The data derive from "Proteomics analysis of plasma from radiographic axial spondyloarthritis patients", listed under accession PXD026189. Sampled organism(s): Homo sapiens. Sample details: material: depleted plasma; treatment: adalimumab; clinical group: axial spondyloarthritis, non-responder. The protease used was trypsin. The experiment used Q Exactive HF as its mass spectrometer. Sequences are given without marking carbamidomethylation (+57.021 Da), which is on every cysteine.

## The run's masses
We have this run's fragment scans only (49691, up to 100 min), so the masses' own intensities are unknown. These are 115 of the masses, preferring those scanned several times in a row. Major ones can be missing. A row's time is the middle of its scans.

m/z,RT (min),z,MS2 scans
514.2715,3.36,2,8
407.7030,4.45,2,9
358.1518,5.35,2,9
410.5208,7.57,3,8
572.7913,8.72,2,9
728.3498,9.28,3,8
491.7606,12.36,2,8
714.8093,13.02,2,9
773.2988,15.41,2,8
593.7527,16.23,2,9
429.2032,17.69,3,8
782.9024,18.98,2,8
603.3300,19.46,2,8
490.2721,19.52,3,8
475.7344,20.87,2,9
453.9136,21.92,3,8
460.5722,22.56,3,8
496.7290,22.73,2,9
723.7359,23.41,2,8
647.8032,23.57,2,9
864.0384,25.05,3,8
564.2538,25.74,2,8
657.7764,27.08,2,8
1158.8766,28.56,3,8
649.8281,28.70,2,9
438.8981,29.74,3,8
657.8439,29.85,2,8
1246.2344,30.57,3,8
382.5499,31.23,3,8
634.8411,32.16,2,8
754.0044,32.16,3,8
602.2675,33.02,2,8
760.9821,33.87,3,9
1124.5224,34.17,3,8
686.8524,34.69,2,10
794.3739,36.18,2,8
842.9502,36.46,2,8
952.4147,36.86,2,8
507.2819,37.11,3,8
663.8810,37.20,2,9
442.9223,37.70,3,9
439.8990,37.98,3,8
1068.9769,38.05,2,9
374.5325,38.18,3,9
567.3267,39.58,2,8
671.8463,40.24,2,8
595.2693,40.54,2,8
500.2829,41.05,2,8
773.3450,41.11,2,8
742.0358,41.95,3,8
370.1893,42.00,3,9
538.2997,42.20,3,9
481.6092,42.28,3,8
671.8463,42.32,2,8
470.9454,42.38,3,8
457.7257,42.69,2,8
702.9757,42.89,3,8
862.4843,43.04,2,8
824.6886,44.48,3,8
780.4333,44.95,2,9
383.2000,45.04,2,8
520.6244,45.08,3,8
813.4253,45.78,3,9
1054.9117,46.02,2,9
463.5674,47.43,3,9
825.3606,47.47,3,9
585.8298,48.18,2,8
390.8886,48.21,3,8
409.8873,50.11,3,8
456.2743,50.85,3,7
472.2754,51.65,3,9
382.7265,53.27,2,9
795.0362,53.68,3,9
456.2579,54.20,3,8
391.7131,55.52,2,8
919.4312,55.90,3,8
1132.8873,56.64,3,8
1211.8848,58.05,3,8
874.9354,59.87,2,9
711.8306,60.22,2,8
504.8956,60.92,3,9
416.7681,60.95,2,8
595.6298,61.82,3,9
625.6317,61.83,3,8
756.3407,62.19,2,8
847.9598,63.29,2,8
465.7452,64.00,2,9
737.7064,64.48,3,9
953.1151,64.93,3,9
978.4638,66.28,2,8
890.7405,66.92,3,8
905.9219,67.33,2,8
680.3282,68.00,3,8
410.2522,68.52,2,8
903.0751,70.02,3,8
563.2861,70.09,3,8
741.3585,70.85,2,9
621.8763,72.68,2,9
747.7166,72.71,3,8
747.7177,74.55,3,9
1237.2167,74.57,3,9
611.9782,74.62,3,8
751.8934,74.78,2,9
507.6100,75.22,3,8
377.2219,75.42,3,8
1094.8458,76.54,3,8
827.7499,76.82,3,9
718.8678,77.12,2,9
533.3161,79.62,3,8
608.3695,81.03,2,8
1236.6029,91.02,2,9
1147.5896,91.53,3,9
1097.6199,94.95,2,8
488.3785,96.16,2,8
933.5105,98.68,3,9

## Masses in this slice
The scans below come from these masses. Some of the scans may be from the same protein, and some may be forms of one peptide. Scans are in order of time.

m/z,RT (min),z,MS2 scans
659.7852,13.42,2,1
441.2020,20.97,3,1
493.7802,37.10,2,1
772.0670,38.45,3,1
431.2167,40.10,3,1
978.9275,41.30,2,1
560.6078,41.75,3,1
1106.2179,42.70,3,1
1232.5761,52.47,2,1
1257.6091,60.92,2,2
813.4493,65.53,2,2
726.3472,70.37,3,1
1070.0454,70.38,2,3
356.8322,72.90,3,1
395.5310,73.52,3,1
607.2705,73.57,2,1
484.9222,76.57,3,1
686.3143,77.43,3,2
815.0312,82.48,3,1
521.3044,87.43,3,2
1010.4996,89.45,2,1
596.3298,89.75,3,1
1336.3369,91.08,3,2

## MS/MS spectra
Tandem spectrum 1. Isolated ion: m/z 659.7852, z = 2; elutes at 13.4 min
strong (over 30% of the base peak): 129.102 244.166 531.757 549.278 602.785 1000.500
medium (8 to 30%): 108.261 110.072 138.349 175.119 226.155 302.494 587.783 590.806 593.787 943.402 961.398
Marked peaks: y2+ = 244.166, y1-H2O+ = 129.102, y2-H2O+ = 226.155
First choice: KCSCVMCFPK isolated at M+2
Estimated probability: 0.60
Other possibilities: something else (0.40)
Source protein: Nuclear autoantigen Sp-100 (SP100, P23497), if the peptide is right

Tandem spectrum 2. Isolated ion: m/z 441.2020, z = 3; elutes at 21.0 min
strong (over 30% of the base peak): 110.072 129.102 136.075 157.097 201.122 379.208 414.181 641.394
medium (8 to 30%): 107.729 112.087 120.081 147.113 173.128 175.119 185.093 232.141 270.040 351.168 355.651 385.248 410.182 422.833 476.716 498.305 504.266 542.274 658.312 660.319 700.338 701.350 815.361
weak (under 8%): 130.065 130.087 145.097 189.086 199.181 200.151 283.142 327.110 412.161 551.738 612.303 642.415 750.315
Marked peaks: y1+ = 175.119, y2+ = 232.141, y3+ = 379.208, y4+ = 542.274, y6+ = 700.338, y7+ = 815.361, y8++ = 476.716, b2+ = 185.093, a2+ = 157.097, imm H = 110.072, imm R-NH3 = 112.087, imm F = 120.081, imm Y = 136.075
First choice: SPGQHDGTYFGR
Estimated probability: 0.99
Source protein: Inter-alpha-trypsin inhibitor heavy chain H1 (ITIH1, P19827)

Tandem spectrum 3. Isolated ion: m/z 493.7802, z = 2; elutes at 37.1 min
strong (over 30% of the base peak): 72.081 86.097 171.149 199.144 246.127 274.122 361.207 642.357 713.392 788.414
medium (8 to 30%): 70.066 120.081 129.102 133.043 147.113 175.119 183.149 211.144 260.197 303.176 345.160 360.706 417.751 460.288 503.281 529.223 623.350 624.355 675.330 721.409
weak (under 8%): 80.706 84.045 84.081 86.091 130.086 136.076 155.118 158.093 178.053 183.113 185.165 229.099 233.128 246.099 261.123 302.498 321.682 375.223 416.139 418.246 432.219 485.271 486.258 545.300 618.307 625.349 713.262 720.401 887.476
Marked peaks: y1+ = 147.113, y2+ = 260.197, y3+ = 375.223, y4+ = 503.281, y5+ = 618.307, y6+ = 675.330, y7+ = 788.414, y8+ = 887.476, b2+ = 199.144, y1-H2O+ = 129.102, y1-NH3+ = 130.086, y4-H2O+ = 485.271, y4-NH3+ = 486.258, a2+ = 171.149, GDQD internal = 416.139, imm V = 72.081, imm Q-NH3 = 84.045, imm K-NH3 = 84.081, imm L/I = 86.097
First choice: VVLGDQDLK
Estimated probability: 0.99
Source protein: Factor VII-activating protease (HABP2, Q14520)
Probably mixed in: CLAPLEGAR (2+), giving y1+ = 175.119, b2+ = 274.122, y3+ = 303.176, b3+ = 345.160, y4+ = 432.219, y5+ = 545.300, y6+ = 642.357, y7+ = 713.392

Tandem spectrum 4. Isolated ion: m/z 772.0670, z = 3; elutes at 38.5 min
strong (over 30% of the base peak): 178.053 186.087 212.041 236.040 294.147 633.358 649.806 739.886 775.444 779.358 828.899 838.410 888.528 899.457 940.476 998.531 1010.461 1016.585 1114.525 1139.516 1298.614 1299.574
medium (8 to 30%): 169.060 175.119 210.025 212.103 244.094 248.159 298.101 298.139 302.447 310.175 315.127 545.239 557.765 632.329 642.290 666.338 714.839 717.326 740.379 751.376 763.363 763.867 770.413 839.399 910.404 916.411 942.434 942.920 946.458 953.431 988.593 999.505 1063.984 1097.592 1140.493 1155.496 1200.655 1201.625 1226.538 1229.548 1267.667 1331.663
Marked peaks: y1+ = 175.119, y7+ = 779.358, y8+ = 916.411, y10+ = 1114.525, y10++ = 557.765, y12+ = 1298.614, y12++ = 649.806, b7+ = 775.444, b8+ = 888.528, b9+ = 1016.585, b11+ = 1200.655, y5-H2O++ = 294.147, a9+ = 988.593
First choice: RTFVLSALQPSPTHSSSNTQR
Estimated probability: 0.90
Source protein: Inter-alpha-trypsin inhibitor heavy chain H1 (ITIH1, P19827)

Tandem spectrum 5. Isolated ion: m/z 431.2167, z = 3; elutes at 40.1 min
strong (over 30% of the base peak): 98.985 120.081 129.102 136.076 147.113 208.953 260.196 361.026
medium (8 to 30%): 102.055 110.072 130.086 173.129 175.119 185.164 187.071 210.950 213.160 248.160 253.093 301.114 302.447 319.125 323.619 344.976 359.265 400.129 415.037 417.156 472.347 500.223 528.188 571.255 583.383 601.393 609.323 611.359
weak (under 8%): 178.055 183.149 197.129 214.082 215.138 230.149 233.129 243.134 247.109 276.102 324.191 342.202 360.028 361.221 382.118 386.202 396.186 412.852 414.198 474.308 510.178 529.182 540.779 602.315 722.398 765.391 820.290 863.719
Marked peaks: y1+ = 147.113, y2+ = 260.196, y3+ = 359.265, y4+ = 472.347, y5+ = 601.393, b2+ = 253.093, b3+ = 400.129, b4+ = 528.188, b6+ = 820.290, y1-H2O+ = 129.102, y1-NH3+ = 130.086, y5-H2O+ = 583.383, b3-H2O+ = 382.118, b4-H2O+ = 510.178, EIV-H2O internal = 324.191, EIV internal = 342.202, imm E = 102.055, imm H = 110.072, imm Y = 136.076
First choice: N[Deamidated]HM[Oxidation]QYEIVIK
Estimated probability: 0.99
Source protein: Inter-alpha-trypsin inhibitor heavy chain H1 (ITIH1, P19827)

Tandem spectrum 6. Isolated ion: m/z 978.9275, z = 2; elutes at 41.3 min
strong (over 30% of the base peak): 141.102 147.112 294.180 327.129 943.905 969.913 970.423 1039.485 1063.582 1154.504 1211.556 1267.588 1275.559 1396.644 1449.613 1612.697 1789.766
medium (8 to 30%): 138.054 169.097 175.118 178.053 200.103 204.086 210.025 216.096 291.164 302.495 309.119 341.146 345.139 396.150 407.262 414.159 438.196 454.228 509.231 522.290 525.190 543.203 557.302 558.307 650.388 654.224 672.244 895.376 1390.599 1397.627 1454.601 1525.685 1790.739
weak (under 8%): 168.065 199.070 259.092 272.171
Marked peaks: y1+ = 147.112, y2+ = 294.180, y3+ = 407.262, y4+ = 522.290, y5+ = 650.388, y8+ = 1039.485, y9+ = 1154.504, y10+ = 1267.588, y11+ = 1396.644, y12+ = 1525.685, y13+ = 1612.697, b3+ = 345.139, b2-H2O+ = 199.070, b3-H2O+ = 327.129, b4-H2O+ = 414.159, b5-H2O+ = 543.203, b6-H2O+ = 672.244, parent-H2O++ = 969.913, parent-NH3++ = 970.423, SQ internal = 216.096, EE internal = 259.092
First choice: ESQSEEIDCNDKDLFK
Estimated probability: 0.99
Source protein: Kininogen-1 (KNG1, P01042)

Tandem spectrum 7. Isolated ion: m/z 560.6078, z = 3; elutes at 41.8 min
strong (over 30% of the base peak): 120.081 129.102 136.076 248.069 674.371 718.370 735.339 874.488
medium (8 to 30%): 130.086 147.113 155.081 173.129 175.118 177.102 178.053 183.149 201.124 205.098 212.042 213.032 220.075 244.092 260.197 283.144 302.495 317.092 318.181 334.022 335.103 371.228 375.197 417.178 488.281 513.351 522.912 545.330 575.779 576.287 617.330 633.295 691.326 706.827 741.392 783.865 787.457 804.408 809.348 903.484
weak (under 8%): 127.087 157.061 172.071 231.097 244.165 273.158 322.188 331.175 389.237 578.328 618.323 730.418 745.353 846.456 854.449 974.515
Marked peaks: y1+ = 175.118, y3+ = 375.197, y4+ = 488.281, y5+ = 617.330, y6+ = 718.370, y7+ = 846.456, y8+ = 903.484, y10++ = 575.779, y11++ = 633.295, y12++ = 706.827, y13++ = 735.339, y14++ = 783.865, y14+++ = 522.912, a2+ = 183.149, PGFD internal = 417.178, imm F = 120.081
First choice: LPGFDSCGKTEIAER
Estimated probability: 0.99
Source protein: Factor VII-activating protease (HABP2, Q14520)

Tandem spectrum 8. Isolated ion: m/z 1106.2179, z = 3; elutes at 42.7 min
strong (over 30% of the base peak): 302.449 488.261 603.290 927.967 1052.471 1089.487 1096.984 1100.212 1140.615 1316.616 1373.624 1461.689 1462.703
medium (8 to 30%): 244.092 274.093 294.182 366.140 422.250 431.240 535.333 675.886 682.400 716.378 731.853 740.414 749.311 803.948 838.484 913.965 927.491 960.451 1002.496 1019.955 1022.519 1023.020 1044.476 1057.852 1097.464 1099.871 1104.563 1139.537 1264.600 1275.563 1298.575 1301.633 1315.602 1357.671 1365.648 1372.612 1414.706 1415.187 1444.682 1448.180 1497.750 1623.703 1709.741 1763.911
Marked peaks: y2+ = 294.182, y3+ = 431.240, y4+ = 488.261, y5+ = 603.290, y6+ = 716.378, y10+ = 1104.563, y11+ = 1264.600, y12+ = 1365.648, y13+ = 1462.703, y13++ = 731.853, y15+ = 1709.741, y25++ = 1448.180, y26++ = 1497.750, b4+ = 422.250, b5+ = 535.333, b6+ = 682.400, b12++ = 675.886, b13++ = 740.414, b16++ = 927.967, b24++ = 1357.671, b25++ = 1415.187, y13-H2O+ = 1444.682, parent-H2O+++ = 1100.212
First choice: KGHVLFRPTVSQQ[Deamidated]QSCPTCSTSLLN[Deamidated]GHFK
Estimated probability: 0.55
Other possibilities: KGHVLFRPTVSQQQSCPTCSTSLLN[Deamidated]GHFK isolated at M+1 (0.30); KGHVLFRPTVSQQQ[Deamidated]SCPTCSTSLLN[Deamidated]GHFK (0.05)
Source protein: Inter-alpha-trypsin inhibitor heavy chain H1 (ITIH1, P19827)

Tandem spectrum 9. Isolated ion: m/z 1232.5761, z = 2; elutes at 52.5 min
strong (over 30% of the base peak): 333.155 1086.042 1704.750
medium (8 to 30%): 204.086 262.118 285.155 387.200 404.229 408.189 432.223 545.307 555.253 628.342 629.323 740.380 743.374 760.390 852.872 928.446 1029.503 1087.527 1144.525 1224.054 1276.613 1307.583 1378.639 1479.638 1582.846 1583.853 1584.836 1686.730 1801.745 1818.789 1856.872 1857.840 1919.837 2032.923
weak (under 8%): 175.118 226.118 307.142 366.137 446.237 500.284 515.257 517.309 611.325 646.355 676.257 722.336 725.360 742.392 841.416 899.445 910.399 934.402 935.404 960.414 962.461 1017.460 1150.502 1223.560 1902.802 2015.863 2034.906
Marked peaks: y2+ = 307.142, y3+ = 408.189, y4+ = 555.253, y6+ = 740.380, y7+ = 841.416, y8+ = 928.446, y9+ = 1029.503, y10+ = 1144.525, y11+ = 1307.583, y13+ = 1479.638, y15+ = 1704.750, y15++ = 852.872, y16+ = 1818.789, y17+ = 1919.837, y17++ = 960.414, y18+ = 2032.923, b2+ = 262.118, b3+ = 333.155, b4+ = 432.223, b5+ = 545.307, b6+ = 646.355, b7+ = 760.390, y15-H2O+ = 1686.730, y16-NH3+ = 1801.745, y17-NH3+ = 1902.802, b6-H2O+ = 628.342, b6-NH3+ = 629.323, b7-H2O+ = 742.392, b7-NH3+ = 743.374, b21-H2O++ = 1150.502, a4+ = 404.229, a5+ = 517.309, parent-H2O++ = 1223.560, parent-NH3++ = 1224.054, PQ internal = 226.118, NAV internal = 285.155, PQGDYD internal = 676.257
First choice: FNAVLTNPQGDYDTSTGKFTCK
Estimated probability: 0.99
Source protein: Complement C1q subcomponent subunit C (C1QC, P02747)

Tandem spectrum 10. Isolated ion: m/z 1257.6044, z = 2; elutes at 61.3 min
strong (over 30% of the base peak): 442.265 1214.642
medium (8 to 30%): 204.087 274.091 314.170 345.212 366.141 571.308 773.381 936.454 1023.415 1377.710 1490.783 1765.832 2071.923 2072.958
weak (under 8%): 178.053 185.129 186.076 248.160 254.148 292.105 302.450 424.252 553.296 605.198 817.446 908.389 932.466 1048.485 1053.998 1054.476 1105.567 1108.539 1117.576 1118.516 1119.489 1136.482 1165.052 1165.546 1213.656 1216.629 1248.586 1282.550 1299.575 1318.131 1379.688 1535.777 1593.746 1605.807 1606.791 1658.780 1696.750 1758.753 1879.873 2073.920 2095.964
Marked peaks: y2+ = 248.160, y3+ = 345.212, y4+ = 442.265, y5+ = 571.308, y7+ = 817.446, y8+ = 932.466, y10+ = 1117.576, y11+ = 1214.642, y12+ = 1377.710, y13+ = 1490.783, y14+ = 1605.807, y15+ = 1765.832, y16+ = 1879.873, y20++ = 1165.052, b2+ = 185.129, b8+ = 908.389, b9+ = 1023.415, b10+ = 1136.482, b11+ = 1299.575, b15+ = 1696.750, b18+ = 2071.923, y4-H2O+ = 424.252, y5-H2O+ = 553.296, b3-H2O+ = 254.148, b10-NH3+ = 1119.489, b11-NH3+ = 1282.550, parent-NH3++ = 1248.586, y20++ 13C = 1165.546
First choice: IASFSQNCDIYPGKDFVQ[Deamidated]PPTK isolated at M+1
Estimated probability: 0.90
Source protein: Kininogen-1 (KNG1, P01042)

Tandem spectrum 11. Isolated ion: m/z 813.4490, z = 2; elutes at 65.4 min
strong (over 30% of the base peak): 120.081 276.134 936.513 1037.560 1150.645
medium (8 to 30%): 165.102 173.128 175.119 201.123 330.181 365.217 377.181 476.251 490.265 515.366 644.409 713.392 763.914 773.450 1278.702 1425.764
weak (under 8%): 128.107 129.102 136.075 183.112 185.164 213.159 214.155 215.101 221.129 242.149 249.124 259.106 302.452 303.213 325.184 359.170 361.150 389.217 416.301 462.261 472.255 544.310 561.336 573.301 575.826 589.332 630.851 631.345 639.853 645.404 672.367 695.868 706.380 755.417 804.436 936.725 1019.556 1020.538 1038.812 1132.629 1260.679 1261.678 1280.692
Marked peaks: y1+ = 175.119, y2+ = 303.213, y3+ = 416.301, y4+ = 515.366, y5+ = 644.409, y6+ = 773.450, y7+ = 936.513, y8+ = 1037.560, y9+ = 1150.645, y9++ = 575.826, y10+ = 1278.702, y10++ = 639.853, y11+ = 1425.764, y11++ = 713.392, y12++ = 763.914, b2+ = 201.123, b4+ = 476.251, b5+ = 589.332, y8-H2O+ = 1019.556, y8-NH3+ = 1020.538, y9-H2O+ = 1132.629, y10-NH3+ = 1261.678, y10-H2O++ = 630.851, y10-NH3++ = 631.345, b2-H2O+ = 183.112, b3-H2O+ = 330.181, b6-H2O+ = 672.367, a2+ = 173.128, a5+ = 561.336, parent-H2O++ = 804.436, VL-CO internal = 185.164, VL internal = 213.159, QL-CO internal = 214.155, TF-CO internal = 221.129, QL internal = 242.149, TF internal = 249.124, FQ internal = 276.134, TFQ-H2O internal = 359.170, TFQ internal = 377.181, FQL internal = 389.217, TFQL internal = 490.265, imm F = 120.081, imm Y = 136.075
First choice: VTFQLTYEEVLKR
Estimated probability: 0.99
Source protein: Inter-alpha-trypsin inhibitor heavy chain H1 (ITIH1, P19827)

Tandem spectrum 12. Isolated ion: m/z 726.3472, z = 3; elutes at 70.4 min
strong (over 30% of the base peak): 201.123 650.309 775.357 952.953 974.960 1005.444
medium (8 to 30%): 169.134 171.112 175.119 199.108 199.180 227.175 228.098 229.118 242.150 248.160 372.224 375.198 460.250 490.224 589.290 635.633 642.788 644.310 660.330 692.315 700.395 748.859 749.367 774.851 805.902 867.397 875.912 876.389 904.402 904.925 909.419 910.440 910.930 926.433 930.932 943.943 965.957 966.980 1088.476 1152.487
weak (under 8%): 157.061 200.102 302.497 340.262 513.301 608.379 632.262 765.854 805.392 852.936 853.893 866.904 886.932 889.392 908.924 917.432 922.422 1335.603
Marked peaks: y2+ = 248.160, y6+ = 700.395, y15++ = 875.912, y16++ = 926.433, y17++ = 974.960, y17+++ = 650.309, b2+ = 229.118, y15-H2O++ = 866.904, y15-NH3++ = 867.397, y16-H2O++ = 917.432, y17-H2O++ = 965.957, a2+ = 201.123
First choice: DIPTNSPELEETLTHTITK with a calcium ion in place of two protons (+37.947 Da) (unlocalised)
Estimated probability: 0.40
Other possibilities: something else (0.60)
Source protein: Kininogen-1 (KNG1, P01042), if the peptide is right

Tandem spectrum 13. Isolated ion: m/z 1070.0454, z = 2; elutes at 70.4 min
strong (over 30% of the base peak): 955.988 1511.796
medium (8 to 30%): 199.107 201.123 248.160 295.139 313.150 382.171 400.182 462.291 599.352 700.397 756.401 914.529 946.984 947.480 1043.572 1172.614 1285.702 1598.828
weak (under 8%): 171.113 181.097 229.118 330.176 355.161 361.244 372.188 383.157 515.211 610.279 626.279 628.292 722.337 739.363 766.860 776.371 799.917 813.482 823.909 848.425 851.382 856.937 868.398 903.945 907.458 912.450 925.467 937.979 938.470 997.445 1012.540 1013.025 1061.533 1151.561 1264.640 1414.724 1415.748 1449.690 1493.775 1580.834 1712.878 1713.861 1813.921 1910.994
Marked peaks: y2+ = 248.160, y3+ = 361.244, y4+ = 462.291, y5+ = 599.352, y6+ = 700.397, y7+ = 813.482, y8+ = 914.529, y9+ = 1043.572, y10+ = 1172.614, y11+ = 1285.702, y13+ = 1511.796, y13++ = 756.401, y14+ = 1598.828, y14++ = 799.917, y15+ = 1712.878, y15++ = 856.937, y16+ = 1813.921, y16++ = 907.458, y17++ = 955.988, b2+ = 229.118, b6+ = 628.292, y13-H2O+ = 1493.775, y15-NH3++ = 848.425, y17-H2O++ = 946.984, y17-NH3++ = 947.480, b6-H2O+ = 610.279, a2+ = 201.123, parent-NH3++ = 1061.533, PT-CO internal = 171.113, PT-H2O internal = 181.097, PT internal = 199.107, PTN-H2O internal = 295.139, PTN internal = 313.150, PTNS internal = 400.182, PTNSPE internal = 626.279
First choice: DIPTNSPELEETLTHTITK
Estimated probability: 0.99
Source protein: Kininogen-1 (KNG1, P01042)

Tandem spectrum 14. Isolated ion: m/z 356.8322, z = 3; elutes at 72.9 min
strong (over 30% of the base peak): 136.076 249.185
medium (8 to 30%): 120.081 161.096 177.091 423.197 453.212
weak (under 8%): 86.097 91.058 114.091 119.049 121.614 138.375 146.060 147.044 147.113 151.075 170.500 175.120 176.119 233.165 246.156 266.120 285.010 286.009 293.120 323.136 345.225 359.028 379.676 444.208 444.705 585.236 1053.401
Marked peaks: y1+ = 175.120, y2+ = 246.156, y3+ = 345.225, y5++ = 323.136, y6++ = 379.676, y7++ = 453.212, y7-H2O++ = 444.208, y7-NH3++ = 444.705, imm L/I = 86.097, imm F = 120.081, imm Y = 136.076
First choice: YFIDFVAR with a calcium ion in place of two protons (+37.947 Da) (unlocalised)
Estimated probability: 0.90
Source protein: Kininogen-1 (KNG1, P01042)

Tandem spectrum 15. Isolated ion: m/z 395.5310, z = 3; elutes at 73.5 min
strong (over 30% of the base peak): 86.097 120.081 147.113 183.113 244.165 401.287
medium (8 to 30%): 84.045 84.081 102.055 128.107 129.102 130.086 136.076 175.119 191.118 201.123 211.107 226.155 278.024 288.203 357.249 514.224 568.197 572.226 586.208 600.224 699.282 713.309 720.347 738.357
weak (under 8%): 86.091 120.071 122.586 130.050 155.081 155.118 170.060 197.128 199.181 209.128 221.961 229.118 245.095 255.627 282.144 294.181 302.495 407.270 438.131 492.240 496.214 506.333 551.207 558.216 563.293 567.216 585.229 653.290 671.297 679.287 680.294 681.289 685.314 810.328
Marked peaks: y1+ = 147.113, y2+ = 244.165, y2++ = 122.586, y3+ = 357.249, y6+ = 738.357, b2+ = 229.118, b5+ = 586.208, y1-H2O+ = 129.102, y1-NH3+ = 130.086, y2-H2O+ = 226.155, y6-H2O+ = 720.347, b2-H2O+ = 211.107, b3-H2O+ = 282.144, b5-H2O+ = 568.197, b7-H2O+ = 810.328, a1+ = 102.055, a2+ = 201.123, a5+ = 558.216, imm E-H2O = 84.045, imm K-NH3 = 84.081, imm L/I = 86.097, imm F = 120.081
First choice: EVAFDLEIPK and an aluminium ion in place of three protons (+23.958 Da), position not fixed by the fragments
Estimated probability: 0.90
Source protein: Inter-alpha-trypsin inhibitor heavy chain H1 (ITIH1, P19827)

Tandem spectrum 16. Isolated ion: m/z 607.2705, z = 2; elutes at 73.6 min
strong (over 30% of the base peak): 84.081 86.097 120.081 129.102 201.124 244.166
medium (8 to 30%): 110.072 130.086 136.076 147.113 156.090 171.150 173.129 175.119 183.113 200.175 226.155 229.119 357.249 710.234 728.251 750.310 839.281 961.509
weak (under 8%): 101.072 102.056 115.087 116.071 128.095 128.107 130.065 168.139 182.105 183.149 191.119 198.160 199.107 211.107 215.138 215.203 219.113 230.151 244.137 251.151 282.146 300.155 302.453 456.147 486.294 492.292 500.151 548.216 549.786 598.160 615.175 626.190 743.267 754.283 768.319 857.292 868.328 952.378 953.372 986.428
Against scan 15, the neutral mass is about 28.96 Da heavier. Recurring here: scan 15's b2+, y1+, y2+ and y3+.
Marked peaks: y1+ = 147.113, y2+ = 244.166, y3+ = 357.249, y4+ = 486.294, b2+ = 229.119, b3+ = 300.155, b6+ = 728.251, b7+ = 857.292, y1-H2O+ = 129.102, y1-NH3+ = 130.086, y2-H2O+ = 226.155, b2-H2O+ = 211.107, b3-H2O+ = 282.146, b6-H2O+ = 710.234, b7-H2O+ = 839.281, a1+ = 102.056, a2+ = 201.124, AF-CO internal = 191.119, AF internal = 219.113, imm K-NH3 = 84.081, imm L/I = 86.097, imm F = 120.081
First choice: EVAFDLEIPK plus an iron(III) ion in place of three protons (+52.911 Da), site not determined
Estimated probability: 0.90
Source protein: Inter-alpha-trypsin inhibitor heavy chain H1 (ITIH1, P19827)

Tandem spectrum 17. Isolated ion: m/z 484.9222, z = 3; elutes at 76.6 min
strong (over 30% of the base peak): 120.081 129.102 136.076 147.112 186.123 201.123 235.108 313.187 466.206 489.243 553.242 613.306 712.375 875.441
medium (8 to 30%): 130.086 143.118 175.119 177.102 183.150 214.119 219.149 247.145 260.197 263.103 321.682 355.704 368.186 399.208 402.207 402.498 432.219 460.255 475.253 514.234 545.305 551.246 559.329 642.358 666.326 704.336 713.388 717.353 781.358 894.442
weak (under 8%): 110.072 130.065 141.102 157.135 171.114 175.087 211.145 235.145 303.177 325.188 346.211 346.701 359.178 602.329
Marked peaks: y1+ = 175.119, y4+ = 466.206, y5+ = 553.242, y6+ = 666.326, y7+ = 781.358, y8+ = 894.442, b2+ = 214.119, b3+ = 313.187, b4+ = 460.255, b5+ = 559.329, y5-CH4SO+ = 489.243, y6-CH4SO+ = 602.329, y7-CH4SO+ = 717.353, a2+ = 186.123, VVF internal = 346.211, FVID internal = 475.253, imm F = 120.081
First choice: NVVFVIDISGSM[Oxidation]R
Estimated probability: 0.99
Source protein: Inter-alpha-trypsin inhibitor heavy chain H1 (ITIH1, P19827)
Probably mixed in: DFLGFYVVDSHR (3+), giving b2+ = 263.103, y3+ = 399.208, y4+ = 514.234, y5+ = 613.306, y6+ = 712.375, y7+ = 875.441

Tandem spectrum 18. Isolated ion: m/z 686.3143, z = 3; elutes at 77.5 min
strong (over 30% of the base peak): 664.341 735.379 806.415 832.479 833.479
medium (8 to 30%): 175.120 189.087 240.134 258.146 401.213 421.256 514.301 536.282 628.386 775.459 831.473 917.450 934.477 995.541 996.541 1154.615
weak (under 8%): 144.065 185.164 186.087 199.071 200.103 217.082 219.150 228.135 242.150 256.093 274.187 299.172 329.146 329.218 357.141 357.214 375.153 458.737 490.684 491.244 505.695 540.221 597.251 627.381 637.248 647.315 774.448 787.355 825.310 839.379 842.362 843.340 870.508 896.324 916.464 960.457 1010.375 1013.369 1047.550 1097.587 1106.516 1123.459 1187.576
Marked peaks: y1+ = 175.120, y2+ = 274.187, y3+ = 421.256, y4+ = 536.282, y5+ = 664.341, y6+ = 735.379, y7+ = 806.415, y8+ = 934.477, y9+ = 1047.550, b3+ = 258.146, b4+ = 357.214, b9+ = 896.324, b10+ = 1010.375, b11+ = 1123.459, y5-NH3+ = 647.315, y8-H2O+ = 916.464, y8-NH3+ = 917.450, y8-H2O++ = 458.737, b3-H2O+ = 240.134, a4+ = 329.218, AN internal = 186.087, QA internal = 200.103, VQ internal = 228.135, LQ internal = 242.150, VQA internal = 299.172
First choice: GSLVQASEANLQAAQDFVR plus an iron(III) ion in place of three protons (+52.911 Da), site not determined
Estimated probability: 0.90
Source protein: Inter-alpha-trypsin inhibitor heavy chain H1 (ITIH1, P19827)

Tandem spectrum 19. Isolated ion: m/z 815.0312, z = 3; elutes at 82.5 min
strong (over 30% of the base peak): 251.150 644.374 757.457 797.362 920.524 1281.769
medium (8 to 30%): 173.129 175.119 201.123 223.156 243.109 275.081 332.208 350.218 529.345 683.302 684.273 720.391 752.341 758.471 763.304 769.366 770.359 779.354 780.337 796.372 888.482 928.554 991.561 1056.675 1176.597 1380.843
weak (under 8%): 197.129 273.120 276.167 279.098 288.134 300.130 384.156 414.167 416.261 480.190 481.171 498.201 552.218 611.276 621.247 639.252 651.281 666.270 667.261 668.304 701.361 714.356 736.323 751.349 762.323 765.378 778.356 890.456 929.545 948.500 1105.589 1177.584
Marked peaks: y1+ = 175.119, y3+ = 416.261, y4+ = 529.345, y5+ = 644.374, y6+ = 757.457, y7+ = 920.524, y8+ = 991.561, y9+ = 1105.589, b2+ = 201.123, y13-NH3++ = 797.362, a2+ = 173.129
First choice: SLWN[Deamidated]GDTGECTDNAYIDIQLR isolated at M+1
Estimated probability: 0.70
Other possibilities: SLWN[Deamidated]GDTGECTDN[Deamidated]AYIDIQLR (0.15); something else (0.15)
The extra dalton could be deamidation or an isotope peak.
Source protein: Kininogen-1 (KNG1, P01042)

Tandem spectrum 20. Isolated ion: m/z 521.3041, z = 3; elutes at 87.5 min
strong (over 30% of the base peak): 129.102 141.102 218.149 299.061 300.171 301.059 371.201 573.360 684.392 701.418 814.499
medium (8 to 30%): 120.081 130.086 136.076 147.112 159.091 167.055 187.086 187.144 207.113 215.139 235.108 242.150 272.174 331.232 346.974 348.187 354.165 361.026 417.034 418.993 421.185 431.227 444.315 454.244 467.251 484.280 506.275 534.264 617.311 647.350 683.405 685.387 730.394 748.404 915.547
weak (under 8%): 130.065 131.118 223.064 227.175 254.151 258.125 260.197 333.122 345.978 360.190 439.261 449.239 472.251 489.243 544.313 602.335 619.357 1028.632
Marked peaks: y1+ = 147.112, y2+ = 218.149, y3+ = 331.232, y4+ = 444.315, y5+ = 573.360, y6+ = 701.418, y7+ = 814.499, y8+ = 915.547, y9+ = 1028.632, b2+ = 300.171, b3+ = 371.201, b4+ = 534.264, b5+ = 647.350, b6+ = 748.404, y1-H2O+ = 129.102, y1-NH3+ = 130.086, y6-H2O+ = 683.405, y6-NH3+ = 684.392, b6-H2O+ = 730.394, a2+ = 272.174, a4+ = 506.275, a5+ = 619.357, LT-CO internal = 187.144, AY-CO internal = 207.113, LT internal = 215.139, LL internal = 227.175, AY internal = 235.108, IQ internal = 242.150, AYL internal = 348.187, WAY internal = 421.185, AYLT internal = 449.239, imm Y = 136.076, imm W = 159.091
First choice: LWAYLTIQELLAK
Estimated probability: 0.99
Source protein: Inter-alpha-trypsin inhibitor heavy chain H1 (ITIH1, P19827)

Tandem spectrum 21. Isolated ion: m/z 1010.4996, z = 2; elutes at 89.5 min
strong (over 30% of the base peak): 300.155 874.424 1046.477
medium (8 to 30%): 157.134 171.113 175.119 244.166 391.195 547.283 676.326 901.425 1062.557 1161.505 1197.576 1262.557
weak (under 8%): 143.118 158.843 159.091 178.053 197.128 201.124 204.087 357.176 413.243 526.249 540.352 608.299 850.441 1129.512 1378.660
Marked peaks: y1+ = 175.119, y3+ = 391.195, y5+ = 547.283, y6+ = 676.326, y8+ = 874.424, y10+ = 1046.477, y11+ = 1161.505, y12+ = 1262.557, a3+ = 244.166, SI internal = 201.124
First choice: ASILIM[Oxidation]LTDGDPTEGVTDR
Estimated probability: 0.90
Source protein: Inter-alpha-trypsin inhibitor heavy chain H1 (ITIH1, P19827)

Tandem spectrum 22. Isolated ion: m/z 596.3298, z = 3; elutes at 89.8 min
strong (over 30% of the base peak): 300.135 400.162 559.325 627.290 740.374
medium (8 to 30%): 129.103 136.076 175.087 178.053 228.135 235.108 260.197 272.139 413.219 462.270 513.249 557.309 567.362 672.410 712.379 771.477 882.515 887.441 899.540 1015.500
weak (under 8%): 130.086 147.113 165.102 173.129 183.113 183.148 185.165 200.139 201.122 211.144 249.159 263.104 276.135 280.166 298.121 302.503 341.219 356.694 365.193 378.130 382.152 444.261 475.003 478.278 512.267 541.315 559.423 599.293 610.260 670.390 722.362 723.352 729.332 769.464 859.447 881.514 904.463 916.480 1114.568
Marked peaks: no ion series assigned
First choice: unknown

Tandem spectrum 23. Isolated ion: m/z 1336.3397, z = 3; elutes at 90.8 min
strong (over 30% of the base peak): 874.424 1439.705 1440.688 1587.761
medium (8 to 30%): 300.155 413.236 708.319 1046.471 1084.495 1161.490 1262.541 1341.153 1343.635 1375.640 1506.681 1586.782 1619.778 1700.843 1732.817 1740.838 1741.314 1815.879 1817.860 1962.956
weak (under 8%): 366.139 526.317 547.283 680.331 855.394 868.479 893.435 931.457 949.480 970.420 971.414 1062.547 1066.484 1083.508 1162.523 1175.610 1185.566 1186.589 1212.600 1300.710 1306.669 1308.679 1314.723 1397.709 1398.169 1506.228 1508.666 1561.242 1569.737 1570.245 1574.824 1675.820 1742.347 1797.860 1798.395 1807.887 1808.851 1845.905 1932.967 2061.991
Marked peaks: y5+ = 547.283, y8+ = 874.424, y10+ = 1046.471, y11+ = 1161.490, y12+ = 1262.541, y13+ = 1375.640, y14+ = 1506.681, y15+ = 1619.778, y16+ = 1732.817, y17+ = 1845.905, y18+ = 1932.967, y25++ = 1341.153, y26++ = 1397.709, y29++ = 1570.245, y32++ = 1741.314, y33++ = 1797.860, b3+ = 300.155, b4+ = 413.236, b5+ = 526.317, b8+ = 868.479, y29-H2O++ = 1561.242, y31-NH3++ = 1675.820, b12-H2O+ = 1308.679
First choice: GIEILNQ[Deamidated]VQ[Deamidated]ESLPELSNHASILIMLTDGDPTEGVTDR
Estimated probability: 0.25
Other possibilities: GIEILN[Deamidated]QVQ[Deamidated]ESLPELSNHASILIMLTDGDPTEGVTDR (0.20); GIEILNQ[Deamidated]VQESLPELSN[Deamidated]HASILIMLTDGDPTEGVTDR (0.15); GIEILN[Deamidated]QVQESLPELSN[Deamidated]HASILIMLTDGDPTEGVTDR (0.15); something else (0.25)
The site of the modification is ambiguous.
Source protein: Inter-alpha-trypsin inhibitor heavy chain H1 (ITIH1, P19827), if the peptide is right

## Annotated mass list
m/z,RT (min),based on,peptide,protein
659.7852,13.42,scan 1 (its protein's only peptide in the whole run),KCSCVMCFPK isolated at M+2 (uncertain),"SP100, if the peptide is right (rests on one peptide)"
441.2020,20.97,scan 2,SPGQHDGTYFGR,ITIH1
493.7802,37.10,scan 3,VVLGDQDLK,HABP2
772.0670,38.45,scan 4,RTFVLSALQPSPTHSSSNTQR,ITIH1
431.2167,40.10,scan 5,N[Deamidated]HM[Oxidation]QYEIVIK,ITIH1
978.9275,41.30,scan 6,ESQSEEIDCNDKDLFK,KNG1
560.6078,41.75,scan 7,LPGFDSCGKTEIAER,HABP2
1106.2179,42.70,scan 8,KGHVLFRPTVSQQ[Deamidated]QSCPTCSTSLLN[Deamidated]GHFK (modification uncertain),ITIH1
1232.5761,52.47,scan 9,FNAVLTNPQGDYDTSTGKFTCK,C1QC
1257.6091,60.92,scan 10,IASFSQNCDIYPGKDFVQ[Deamidated]PPTK isolated at M+1,KNG1
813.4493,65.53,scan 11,VTFQLTYEEVLKR,ITIH1
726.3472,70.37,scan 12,"DIPTNSPELEETLTHTITK and a calcium ion in place of two protons (+37.947 Da), position not fixed by the fragments (only a guess)","KNG1, if the peptide is right"
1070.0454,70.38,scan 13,DIPTNSPELEETLTHTITK,KNG1
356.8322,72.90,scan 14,"YFIDFVAR, carrying a calcium ion in place of two protons (+37.947 Da) at an undetermined site",KNG1
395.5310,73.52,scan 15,EVAFDLEIPK + an aluminium ion in place of three protons (+23.958 Da) (site open),ITIH1
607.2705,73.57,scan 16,EVAFDLEIPK with an iron(III) ion in place of three protons (+52.911 Da) (unlocalised),ITIH1
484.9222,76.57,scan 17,NVVFVIDISGSM[Oxidation]R,ITIH1
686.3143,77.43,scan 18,"GSLVQASEANLQAAQDFVR and an iron(III) ion in place of three protons (+52.911 Da), position not fixed by the fragments",ITIH1
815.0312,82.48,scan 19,SLWN[Deamidated]GDTGECTDNAYIDIQLR isolated at M+1 (uncertain),KNG1
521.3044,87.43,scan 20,LWAYLTIQELLAK,ITIH1
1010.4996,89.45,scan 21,ASILIM[Oxidation]LTDGDPTEGVTDR,ITIH1
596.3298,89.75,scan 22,no label,-
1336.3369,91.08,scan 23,GIEILNQ[Deamidated]VQ[Deamidated]ESLPELSNHASILIMLTDGDPTEGVTDR (only a guess),"ITIH1, if the peptide is right"

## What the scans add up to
- Scans 2, 4, 5, 8, 11, 15, 16, 17, 18, 20 and 21: 10 peptides of Inter-alpha-trypsin inhibitor heavy chain H1 (ITIH1, P19827). These scans cover residues 84-93, 158-180, 229-257, 292-304, 342-360, 395-413, 565-577, 641-661 and 721-732 of its 911 residues. Scan 23 may belong here too.
- Scans 3 and 7: 2 peptides of Factor VII-activating protease (HABP2, Q14520). These scans cover residues 295-309 and 373-381 of its 560 residues.
- Scans 6, 10, 13, 14 and 19: 5 peptides of Kininogen-1 (KNG1, P01042). These scans cover residues 20-35, 220-262, 270-288 and 317-324 of its 644 residues. Scan 12 may belong here too.